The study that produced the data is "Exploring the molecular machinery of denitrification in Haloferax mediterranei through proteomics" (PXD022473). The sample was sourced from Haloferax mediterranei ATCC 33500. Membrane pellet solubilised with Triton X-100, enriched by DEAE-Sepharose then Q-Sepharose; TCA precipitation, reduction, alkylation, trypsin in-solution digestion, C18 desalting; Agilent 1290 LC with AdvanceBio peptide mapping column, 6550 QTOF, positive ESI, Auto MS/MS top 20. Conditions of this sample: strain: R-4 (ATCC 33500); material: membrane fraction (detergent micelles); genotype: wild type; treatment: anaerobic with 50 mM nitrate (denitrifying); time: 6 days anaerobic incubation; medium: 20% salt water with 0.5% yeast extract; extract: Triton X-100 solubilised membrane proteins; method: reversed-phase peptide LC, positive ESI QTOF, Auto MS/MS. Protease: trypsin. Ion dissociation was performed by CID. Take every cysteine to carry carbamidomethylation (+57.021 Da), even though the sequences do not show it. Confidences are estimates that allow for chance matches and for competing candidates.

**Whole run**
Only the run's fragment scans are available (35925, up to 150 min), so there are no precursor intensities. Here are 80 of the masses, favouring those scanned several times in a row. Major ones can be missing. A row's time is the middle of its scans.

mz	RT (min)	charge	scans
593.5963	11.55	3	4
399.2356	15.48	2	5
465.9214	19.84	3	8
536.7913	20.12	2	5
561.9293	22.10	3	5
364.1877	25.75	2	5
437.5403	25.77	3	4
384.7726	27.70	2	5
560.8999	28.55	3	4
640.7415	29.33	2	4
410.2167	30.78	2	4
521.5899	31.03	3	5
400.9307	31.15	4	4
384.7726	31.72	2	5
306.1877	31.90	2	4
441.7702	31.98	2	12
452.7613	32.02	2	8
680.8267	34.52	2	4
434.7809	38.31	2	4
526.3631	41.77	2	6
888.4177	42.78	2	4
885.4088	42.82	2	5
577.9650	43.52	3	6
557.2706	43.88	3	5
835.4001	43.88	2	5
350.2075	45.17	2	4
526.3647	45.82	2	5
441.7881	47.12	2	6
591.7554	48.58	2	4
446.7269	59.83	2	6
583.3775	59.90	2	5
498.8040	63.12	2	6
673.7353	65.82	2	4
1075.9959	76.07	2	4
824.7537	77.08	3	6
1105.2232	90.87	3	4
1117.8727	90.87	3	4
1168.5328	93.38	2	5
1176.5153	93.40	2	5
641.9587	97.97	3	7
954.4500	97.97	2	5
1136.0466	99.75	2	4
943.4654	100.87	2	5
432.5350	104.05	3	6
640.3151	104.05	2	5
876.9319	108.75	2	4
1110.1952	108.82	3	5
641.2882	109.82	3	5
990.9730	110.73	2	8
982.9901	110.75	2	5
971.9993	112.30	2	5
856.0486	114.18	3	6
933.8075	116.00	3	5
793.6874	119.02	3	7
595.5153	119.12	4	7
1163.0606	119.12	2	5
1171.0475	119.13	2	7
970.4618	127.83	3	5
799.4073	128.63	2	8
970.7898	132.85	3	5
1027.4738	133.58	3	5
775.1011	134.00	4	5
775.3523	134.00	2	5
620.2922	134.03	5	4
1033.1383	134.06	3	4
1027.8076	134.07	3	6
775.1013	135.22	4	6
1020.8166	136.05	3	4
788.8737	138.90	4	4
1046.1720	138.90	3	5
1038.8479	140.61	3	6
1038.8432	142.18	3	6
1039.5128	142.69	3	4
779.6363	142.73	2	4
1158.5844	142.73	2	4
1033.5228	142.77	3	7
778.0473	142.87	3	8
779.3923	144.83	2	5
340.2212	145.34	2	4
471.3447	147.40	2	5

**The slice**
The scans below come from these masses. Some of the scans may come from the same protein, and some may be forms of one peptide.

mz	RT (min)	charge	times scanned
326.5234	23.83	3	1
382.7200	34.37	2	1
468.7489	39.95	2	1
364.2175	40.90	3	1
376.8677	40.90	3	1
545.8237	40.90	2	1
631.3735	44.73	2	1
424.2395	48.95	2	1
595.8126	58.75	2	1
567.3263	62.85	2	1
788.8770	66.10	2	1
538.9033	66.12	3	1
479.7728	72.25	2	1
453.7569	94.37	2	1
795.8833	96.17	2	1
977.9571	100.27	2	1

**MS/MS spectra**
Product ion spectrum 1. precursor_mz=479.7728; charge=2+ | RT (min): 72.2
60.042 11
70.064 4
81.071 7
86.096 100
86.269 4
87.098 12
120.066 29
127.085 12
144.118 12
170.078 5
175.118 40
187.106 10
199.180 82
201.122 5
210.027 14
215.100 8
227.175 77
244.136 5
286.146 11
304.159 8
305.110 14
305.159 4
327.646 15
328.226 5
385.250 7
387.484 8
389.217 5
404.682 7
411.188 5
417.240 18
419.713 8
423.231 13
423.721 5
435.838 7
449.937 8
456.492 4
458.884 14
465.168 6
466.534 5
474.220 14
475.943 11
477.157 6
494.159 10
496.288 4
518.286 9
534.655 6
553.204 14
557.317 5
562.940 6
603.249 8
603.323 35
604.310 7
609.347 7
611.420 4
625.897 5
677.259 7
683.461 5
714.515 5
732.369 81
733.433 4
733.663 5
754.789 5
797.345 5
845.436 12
Proposed peptide: LLEWLER, almost certain
Peaks accounted for: 86.096: L/I immonium | 87.098: L/I immonium 13C | 175.118: y1 | 199.180: a2 | 227.175: b2 | 286.146: y2-H2O | 304.159: y2 | 328.226: a3 | 417.240: y3 | 423.231: y6²⁺ | 603.323: y4 | 732.369: y5 | 845.436: y6

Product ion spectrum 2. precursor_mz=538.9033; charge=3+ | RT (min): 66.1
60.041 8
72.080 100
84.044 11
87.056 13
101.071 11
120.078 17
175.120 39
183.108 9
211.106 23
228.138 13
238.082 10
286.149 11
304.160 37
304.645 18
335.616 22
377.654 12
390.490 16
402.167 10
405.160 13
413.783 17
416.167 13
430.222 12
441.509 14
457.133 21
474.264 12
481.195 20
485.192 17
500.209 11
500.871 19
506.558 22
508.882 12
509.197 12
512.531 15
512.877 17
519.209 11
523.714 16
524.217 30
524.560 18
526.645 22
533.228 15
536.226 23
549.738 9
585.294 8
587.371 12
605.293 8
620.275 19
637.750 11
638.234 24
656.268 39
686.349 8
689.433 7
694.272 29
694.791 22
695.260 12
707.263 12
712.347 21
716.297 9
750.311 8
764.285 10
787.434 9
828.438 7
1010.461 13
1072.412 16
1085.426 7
Proposed peptide: VQLWCTIGAEDER and a calcium ion in place of two protons (+37.947 Da), position not fixed by the fragments, about even
Peaks accounted for: 72.080: V immonium | 84.044: E-H2O immonium | 101.071: Q immonium | 175.120: y1 | 211.106: b2-NH3 | 228.138: b2 | 286.149: y2-H2O | 304.160: y2 | 405.160: y7-H2O²⁺ | 457.133: y3 | 533.228: precursor-NH3³⁺ | 637.750: y10²⁺ | 694.272: y11²⁺

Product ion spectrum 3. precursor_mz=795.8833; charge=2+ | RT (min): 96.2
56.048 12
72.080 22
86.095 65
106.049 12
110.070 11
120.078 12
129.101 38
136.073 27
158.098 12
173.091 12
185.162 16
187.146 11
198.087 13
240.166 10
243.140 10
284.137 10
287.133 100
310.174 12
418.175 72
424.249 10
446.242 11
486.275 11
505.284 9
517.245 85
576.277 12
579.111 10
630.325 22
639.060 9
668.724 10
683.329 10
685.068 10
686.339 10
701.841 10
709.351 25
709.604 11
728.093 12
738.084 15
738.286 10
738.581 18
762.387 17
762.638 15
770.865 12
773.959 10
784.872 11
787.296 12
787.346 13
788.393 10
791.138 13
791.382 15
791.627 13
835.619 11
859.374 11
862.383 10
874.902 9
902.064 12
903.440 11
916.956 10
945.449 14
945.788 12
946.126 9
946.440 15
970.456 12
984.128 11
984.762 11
Proposed peptide: no reliable match

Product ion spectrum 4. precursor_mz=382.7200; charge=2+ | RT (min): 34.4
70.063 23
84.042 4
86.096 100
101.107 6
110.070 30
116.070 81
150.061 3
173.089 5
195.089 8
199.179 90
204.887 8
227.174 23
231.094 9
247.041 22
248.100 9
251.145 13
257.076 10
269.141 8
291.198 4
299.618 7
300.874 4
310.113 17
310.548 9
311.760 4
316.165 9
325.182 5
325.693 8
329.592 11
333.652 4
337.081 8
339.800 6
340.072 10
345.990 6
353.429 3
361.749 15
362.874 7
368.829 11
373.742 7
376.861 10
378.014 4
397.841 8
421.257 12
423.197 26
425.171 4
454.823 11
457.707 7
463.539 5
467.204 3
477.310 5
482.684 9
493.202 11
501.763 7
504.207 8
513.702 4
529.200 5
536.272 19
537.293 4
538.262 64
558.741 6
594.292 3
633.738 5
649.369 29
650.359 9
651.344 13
Proposed peptide: LIIHGDP, highly likely
Peaks accounted for: 70.063: P immonium | 86.096: L/I immonium | 110.070: H immonium | 116.070: y1 | 199.179: a2 | 227.174: b2 | 231.094: y2 | 310.113: internal HGD | 325.182: b6²⁺ | 423.197: internal IHGD | 425.171: y4 | 477.310: b4 | 538.262: y5 | 649.369: b6 | 651.344: y6

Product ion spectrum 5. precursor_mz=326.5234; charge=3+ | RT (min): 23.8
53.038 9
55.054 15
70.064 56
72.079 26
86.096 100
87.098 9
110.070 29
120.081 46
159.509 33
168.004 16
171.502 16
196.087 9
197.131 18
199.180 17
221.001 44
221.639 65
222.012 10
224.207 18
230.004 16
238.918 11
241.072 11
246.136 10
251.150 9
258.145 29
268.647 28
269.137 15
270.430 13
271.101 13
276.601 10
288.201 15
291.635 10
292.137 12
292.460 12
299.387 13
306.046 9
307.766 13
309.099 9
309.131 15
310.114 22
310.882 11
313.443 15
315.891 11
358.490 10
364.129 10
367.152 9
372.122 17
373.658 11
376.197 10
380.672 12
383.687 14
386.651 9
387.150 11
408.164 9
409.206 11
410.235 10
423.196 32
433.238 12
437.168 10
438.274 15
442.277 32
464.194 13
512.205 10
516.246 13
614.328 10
Proposed peptide: IIHGDPGIR, highly likely
Peaks accounted for: 70.064: P immonium | 86.096: L/I immonium | 87.098: L/I immonium 13C | 110.070: H immonium | 199.180: a2 | 221.639: y4²⁺ | 268.647: b5²⁺ | 288.201: y2 | 310.114: internal HGD | 376.197: y7²⁺ | 423.196: internal IHGD | 442.277: y4 | 614.328: y6

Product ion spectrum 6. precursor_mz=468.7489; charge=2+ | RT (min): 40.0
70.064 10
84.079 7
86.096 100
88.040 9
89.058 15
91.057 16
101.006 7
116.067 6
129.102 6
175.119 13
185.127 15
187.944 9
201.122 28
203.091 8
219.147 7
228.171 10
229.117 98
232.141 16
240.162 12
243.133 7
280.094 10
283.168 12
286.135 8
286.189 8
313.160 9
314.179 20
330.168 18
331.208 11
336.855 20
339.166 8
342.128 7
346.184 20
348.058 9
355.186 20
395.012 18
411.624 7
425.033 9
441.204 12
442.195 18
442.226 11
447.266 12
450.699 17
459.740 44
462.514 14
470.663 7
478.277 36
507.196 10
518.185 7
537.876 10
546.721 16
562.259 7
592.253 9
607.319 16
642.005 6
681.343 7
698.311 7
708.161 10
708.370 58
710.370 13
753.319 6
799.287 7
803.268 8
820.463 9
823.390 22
Proposed peptide: LDTEFVGR, highly likely
Peaks accounted for: 86.096: L/I immonium | 88.040: D immonium | 175.119: y1 | 201.122: a2 | 229.117: b2 | 232.141: y2 | 314.179: y3-NH3 | 330.168: b3 | 331.208: y3 | 441.204: b4-H2O | 459.740: precursor-H2O²⁺ | 478.277: y4 | 607.319: y5 | 708.370: y6 | 823.390: y7

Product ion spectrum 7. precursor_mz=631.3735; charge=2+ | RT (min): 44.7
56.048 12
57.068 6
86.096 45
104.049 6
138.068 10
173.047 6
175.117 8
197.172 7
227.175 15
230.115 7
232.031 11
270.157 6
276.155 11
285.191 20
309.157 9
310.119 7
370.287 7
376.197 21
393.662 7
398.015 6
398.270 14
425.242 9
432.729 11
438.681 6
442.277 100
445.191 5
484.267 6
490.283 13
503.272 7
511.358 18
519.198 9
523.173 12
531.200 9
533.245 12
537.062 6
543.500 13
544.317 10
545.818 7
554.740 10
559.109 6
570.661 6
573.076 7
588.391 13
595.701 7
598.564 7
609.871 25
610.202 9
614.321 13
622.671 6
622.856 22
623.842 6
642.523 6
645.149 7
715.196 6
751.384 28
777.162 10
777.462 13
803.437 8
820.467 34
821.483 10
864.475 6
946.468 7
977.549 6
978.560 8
Compared with scan 5, the neutral mass is about 284.18 Da heavier. Recurring here: scan 5's y4, y6 and y7²⁺.
Proposed peptide: K[Carbamyl]LIIHGDPGIR, highly likely
Peaks accounted for: 86.096: L/I immonium | 175.117: y1 | 227.175: internal LI | 285.191: b2 | 370.287: a3 | 376.197: y7²⁺ | 398.270: b3 | 425.242: y4-NH3 | 432.729: y8²⁺ | 442.277: y4 | 511.358: b4 | 544.317: b10²⁺ | 545.818: y10²⁺ | 614.321: y6 | 622.856: precursor-NH3²⁺ | 751.384: y7 | 803.437: b7-NH3 | 820.467: b7 | 864.475: y8 | 977.549: y9

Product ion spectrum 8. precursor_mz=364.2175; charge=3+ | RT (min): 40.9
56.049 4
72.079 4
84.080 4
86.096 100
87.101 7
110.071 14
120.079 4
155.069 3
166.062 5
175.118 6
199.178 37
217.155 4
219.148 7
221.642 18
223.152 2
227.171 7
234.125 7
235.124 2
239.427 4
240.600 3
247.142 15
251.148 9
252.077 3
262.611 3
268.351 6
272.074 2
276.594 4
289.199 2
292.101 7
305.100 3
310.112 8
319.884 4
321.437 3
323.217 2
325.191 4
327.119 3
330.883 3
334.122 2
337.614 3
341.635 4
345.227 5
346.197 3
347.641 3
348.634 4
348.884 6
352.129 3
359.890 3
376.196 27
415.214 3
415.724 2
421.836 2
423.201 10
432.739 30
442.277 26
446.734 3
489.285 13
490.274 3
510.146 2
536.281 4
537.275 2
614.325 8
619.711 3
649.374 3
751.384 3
Compared with scan 5, the neutral mass is about 113.08 Da heavier. Shared peaks include that scan's y4, y4²⁺, y6 and y7²⁺. Moved by the same mass, divided by the ion's charge: scan 5's b5²⁺ to 325.191 (b6²⁺ here).
Proposed peptide: LIIHGDPGIR, almost certain
Peaks accounted for: 86.096: L/I immonium | 87.101: L/I immonium 13C | 110.071: H immonium | 175.118: y1 | 199.178: a2 | 221.642: y4²⁺ | 227.171: b2 | 251.148: internal IH | 325.191: b6²⁺ | 345.227: y3 | 376.196: y7²⁺ | 423.201: internal IHGD | 432.739: y8²⁺ | 442.277: y4 | 489.285: y9²⁺ | 614.325: y6 | 649.374: b6 | 751.384: y7

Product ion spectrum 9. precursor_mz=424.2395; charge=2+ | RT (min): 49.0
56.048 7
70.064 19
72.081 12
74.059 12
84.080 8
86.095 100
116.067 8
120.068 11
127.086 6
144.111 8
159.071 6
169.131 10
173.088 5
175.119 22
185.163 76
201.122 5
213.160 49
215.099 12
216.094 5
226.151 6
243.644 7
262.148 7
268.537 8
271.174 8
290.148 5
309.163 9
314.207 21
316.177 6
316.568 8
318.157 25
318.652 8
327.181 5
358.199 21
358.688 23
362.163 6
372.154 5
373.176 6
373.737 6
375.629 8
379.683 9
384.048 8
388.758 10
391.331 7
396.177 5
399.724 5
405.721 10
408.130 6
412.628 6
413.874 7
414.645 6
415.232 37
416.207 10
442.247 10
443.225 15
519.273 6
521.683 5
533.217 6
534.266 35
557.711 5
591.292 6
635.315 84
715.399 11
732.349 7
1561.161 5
Proposed peptide: no peptide assigned

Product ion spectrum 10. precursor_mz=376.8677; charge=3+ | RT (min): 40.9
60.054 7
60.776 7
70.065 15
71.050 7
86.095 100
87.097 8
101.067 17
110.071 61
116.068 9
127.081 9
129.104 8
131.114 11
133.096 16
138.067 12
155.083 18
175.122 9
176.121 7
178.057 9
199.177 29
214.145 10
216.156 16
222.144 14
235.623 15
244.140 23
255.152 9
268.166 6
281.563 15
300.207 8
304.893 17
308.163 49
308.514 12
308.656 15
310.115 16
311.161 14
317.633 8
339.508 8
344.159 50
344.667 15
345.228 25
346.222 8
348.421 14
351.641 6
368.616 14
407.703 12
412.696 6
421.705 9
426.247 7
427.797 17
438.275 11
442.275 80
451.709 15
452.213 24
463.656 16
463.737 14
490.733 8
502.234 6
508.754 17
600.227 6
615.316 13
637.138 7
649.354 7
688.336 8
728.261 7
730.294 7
Proposed peptide: LIIHGDPGIR and a calcium ion in place of two protons (+37.947 Da), position not fixed by the fragments, about even
Peaks accounted for: 70.065: P immonium | 86.095: L/I immonium | 87.097: L/I immonium 13C | 110.071: H immonium | 199.177: a2 | 268.166: internal PGI | 317.633: y6-H2O²⁺ | 344.159: b6²⁺ | 442.275: y4 | 451.709: y8²⁺

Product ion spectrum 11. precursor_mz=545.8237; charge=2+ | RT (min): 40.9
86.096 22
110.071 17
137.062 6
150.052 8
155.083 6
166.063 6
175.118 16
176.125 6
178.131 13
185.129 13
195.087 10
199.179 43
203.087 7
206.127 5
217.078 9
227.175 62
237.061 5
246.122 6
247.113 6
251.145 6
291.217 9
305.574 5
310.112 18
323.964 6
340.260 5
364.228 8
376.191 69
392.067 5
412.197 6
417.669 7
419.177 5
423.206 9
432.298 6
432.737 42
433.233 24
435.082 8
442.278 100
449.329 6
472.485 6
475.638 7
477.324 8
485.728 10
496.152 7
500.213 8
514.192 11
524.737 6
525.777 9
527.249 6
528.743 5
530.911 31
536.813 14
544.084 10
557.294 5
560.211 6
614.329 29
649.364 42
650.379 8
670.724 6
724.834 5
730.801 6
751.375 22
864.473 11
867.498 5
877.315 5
Same neutral mass as scan 8, in a different charge state and at about the same time. The peaks in common include that scan's b2, b6, y1, y4, y6, y7, y7²⁺ and y8²⁺.
Proposed peptide: LIIHGDPGIR, almost certain
Peaks accounted for: 86.096: L/I immonium | 110.071: H immonium | 175.118: y1 | 195.087: internal HG | 199.179: a2 | 227.175: b2 | 310.112: internal HGD | 340.260: b3 | 376.191: y7²⁺ | 432.737: y8²⁺ | 442.278: y4 | 477.324: b4 | 536.813: precursor-H2O²⁺ | 557.294: y5 | 614.329: y6 | 649.364: b6 | 751.375: y7 | 864.473: y8

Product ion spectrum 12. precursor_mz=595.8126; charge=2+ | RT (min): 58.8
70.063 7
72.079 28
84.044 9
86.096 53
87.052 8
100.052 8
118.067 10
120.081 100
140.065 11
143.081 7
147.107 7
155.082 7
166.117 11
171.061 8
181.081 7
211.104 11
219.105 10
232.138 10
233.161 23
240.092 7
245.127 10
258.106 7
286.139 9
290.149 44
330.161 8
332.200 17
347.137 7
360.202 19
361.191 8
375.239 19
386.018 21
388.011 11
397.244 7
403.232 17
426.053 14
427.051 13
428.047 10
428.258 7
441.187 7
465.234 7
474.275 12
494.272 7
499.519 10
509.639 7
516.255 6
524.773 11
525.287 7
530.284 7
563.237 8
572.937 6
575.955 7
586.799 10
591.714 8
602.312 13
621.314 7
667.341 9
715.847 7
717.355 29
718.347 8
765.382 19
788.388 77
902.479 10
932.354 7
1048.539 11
Proposed peptide: AAFIADELGAGR, almost certain
Peaks accounted for: 84.044: E-H2O immonium | 86.096: L/I immonium | 120.081: F immonium | 143.081: b2 | 232.138: y2 | 290.149: b3 | 360.202: y4 | 375.239: a4 | 403.232: b4 | 474.275: b5 | 516.255: y10-NH3²⁺ | 524.773: y10²⁺ | 586.799: precursor-H2O²⁺ | 717.355: y7 | 718.347: b7 | 788.388: y8 | 1048.539: y10

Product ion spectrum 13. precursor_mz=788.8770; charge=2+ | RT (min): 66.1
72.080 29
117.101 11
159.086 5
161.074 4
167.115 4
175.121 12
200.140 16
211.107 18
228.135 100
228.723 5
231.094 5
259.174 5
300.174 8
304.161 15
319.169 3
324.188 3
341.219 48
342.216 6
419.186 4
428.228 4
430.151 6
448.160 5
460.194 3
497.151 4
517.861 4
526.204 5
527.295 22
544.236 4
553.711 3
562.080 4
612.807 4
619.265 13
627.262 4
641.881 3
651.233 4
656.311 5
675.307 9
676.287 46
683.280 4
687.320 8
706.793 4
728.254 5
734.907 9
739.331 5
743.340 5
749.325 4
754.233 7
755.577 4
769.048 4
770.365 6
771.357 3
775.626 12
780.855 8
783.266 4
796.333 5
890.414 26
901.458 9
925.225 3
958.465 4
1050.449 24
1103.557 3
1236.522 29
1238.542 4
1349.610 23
Proposed peptide: VQLWCTIGAEDER, almost certain
Peaks accounted for: 72.080: V immonium | 175.121: y1 | 200.140: a2 | 211.107: b2-NH3 | 228.135: b2 | 304.161: y2 | 324.188: b3-NH3 | 341.219: b3 | 419.186: y3 | 428.228: internal QLW | 430.151: internal WCT-H2O | 448.160: internal WCT | 527.295: b4 | 619.265: y5 | 675.307: y11²⁺ | 676.287: y6 | 687.320: b5 | 739.331: y12²⁺ | 770.365: b6-H2O | 771.357: b6-NH3 | 890.414: y8 | 901.458: b7 | 958.465: b8 | 1050.449: y9 | 1236.522: y10 | 1349.610: y11

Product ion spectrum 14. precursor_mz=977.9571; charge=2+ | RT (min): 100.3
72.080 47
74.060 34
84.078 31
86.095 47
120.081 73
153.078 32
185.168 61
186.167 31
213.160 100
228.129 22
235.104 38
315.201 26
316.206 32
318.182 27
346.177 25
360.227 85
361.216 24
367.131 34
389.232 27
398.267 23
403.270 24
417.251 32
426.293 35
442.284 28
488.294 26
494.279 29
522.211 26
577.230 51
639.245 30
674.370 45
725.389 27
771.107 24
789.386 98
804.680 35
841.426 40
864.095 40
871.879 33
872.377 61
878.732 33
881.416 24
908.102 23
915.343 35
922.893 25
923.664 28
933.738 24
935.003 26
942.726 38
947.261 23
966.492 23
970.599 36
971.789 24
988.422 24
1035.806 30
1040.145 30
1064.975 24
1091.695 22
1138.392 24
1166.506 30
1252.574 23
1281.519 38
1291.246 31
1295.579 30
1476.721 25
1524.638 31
Proposed peptide: LVFAGWDFDDPAVDEMK, highly likely
Peaks accounted for: 72.080: V immonium | 86.095: L/I immonium | 120.081: F immonium | 185.168: a2 | 213.160: b2 | 318.182: internal VFA | 360.227: b3 | 488.294: b5 | 674.370: b6 | 789.386: b7 | 871.879: y15²⁺ | 872.377: y15²⁺ 13C | 1166.506: b10 | 1281.519: y11 | 1524.638: y13

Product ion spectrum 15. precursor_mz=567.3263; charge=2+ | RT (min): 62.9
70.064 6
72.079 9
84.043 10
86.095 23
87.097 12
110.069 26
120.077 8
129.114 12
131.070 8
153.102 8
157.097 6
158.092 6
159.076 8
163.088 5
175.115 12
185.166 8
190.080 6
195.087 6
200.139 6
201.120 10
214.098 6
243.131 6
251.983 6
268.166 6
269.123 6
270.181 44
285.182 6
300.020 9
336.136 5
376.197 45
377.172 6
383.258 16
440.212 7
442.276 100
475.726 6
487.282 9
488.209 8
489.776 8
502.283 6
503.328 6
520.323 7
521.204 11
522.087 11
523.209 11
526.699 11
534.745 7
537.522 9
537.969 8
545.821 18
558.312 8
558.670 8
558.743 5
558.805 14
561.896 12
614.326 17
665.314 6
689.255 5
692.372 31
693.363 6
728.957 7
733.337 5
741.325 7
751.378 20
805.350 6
Compared with scan 11, this peptide measures about 43.01 Da heavier. Recurring here: scan 11's y4, y6, y7 and y7²⁺. Shifted by that mass: that scan's b2 to 270.181, b4 to 520.323, b6 to 692.372.
Proposed peptide: [Carbamyl]-LIIHGDPGIR, highly likely
Peaks accounted for: 70.064: P immonium | 86.095: L/I immonium | 110.069: H immonium | 129.114: R immonium | 157.097: b1 | 158.092: y1-NH3 | 195.087: internal HG | 268.166: internal PGI | 270.181: b2 | 376.197: y7²⁺ | 442.276: y4 | 520.323: b4 | 558.805: precursor-NH3²⁺ | 614.326: y6 | 692.372: b6 | 751.378: y7

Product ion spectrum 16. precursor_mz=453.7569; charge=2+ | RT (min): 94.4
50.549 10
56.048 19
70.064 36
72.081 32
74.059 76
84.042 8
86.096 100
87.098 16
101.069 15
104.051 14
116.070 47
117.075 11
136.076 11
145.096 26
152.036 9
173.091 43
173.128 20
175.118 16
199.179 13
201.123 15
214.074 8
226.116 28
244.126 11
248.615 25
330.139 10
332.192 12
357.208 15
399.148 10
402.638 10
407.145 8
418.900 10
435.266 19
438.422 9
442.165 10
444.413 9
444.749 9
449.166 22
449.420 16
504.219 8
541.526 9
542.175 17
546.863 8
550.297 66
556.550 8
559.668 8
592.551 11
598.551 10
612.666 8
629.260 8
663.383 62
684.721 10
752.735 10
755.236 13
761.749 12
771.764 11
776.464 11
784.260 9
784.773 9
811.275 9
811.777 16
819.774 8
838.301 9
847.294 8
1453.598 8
Proposed peptide: [Carbamyl]-SLIDFIR, highly likely
Peaks accounted for: 86.096: L/I immonium | 87.098: L/I immonium 13C | 175.118: y1 | 226.116: b2-H2O | 244.126: b2 | 332.192: y5²⁺ | 357.208: b3 | 435.266: y3 | 444.749: precursor-H2O²⁺ | 550.297: y4 | 663.383: y5 | 776.464: y6

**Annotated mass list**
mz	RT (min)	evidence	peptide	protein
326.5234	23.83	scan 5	IIHGDPGIR	Uncharacterized protein (I3R2C5)
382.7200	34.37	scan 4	LIIHGDP	Uncharacterized protein (I3R2C5)
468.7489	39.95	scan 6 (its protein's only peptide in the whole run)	LDTEFVGR	gcvT (rests on one peptide)
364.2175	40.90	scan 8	LIIHGDPGIR	Uncharacterized protein (I3R2C5)
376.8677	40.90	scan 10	LIIHGDPGIR, carrying a calcium ion in place of two protons (+37.947 Da) at an undetermined site (only a guess)	Uncharacterized protein (I3R2C5), if the peptide is right
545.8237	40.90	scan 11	LIIHGDPGIR	Uncharacterized protein (I3R2C5)
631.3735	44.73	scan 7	K[Carbamyl]LIIHGDPGIR	Uncharacterized protein (I3R2C5)
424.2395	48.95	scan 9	unknown	-
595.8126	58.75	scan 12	AAFIADELGAGR	mptE
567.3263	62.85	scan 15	[Carbamyl]-LIIHGDPGIR	Uncharacterized protein (I3R2C5)
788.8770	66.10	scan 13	VQLWCTIGAEDER	Uncharacterized protein (I3R2C5)
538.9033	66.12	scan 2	VQLWCTIGAEDER with a calcium ion in place of two protons (+37.947 Da) (unlocalised) (only a guess)	Uncharacterized protein (I3R2C5), if the peptide is right
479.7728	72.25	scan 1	LLEWLER	mptE
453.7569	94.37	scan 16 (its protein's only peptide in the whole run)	[Carbamyl]-SLIDFIR	Uncharacterized protein (I3R5Y7) (rests on one peptide)
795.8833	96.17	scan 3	unknown	-
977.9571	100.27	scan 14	LVFAGWDFDDPAVDEMK	mptE

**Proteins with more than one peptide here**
- Scans 1, 12 and 14: 3 peptides of 6-hydroxymethyl-7,8-dihydropterin pyrophosphokinase (mptE, I3R8L5). These scans cover residues 161-189 and 199-205 of its 225 residues.
- Scans 4, 5, 7, 8, 11, 13 and 15: 5 peptides of Uncharacterized protein (HFX_0661, I3R2C5). These scans cover residues 3-13 and 42-54 of its 87 residues. Scans 2 and 10 may belong here too.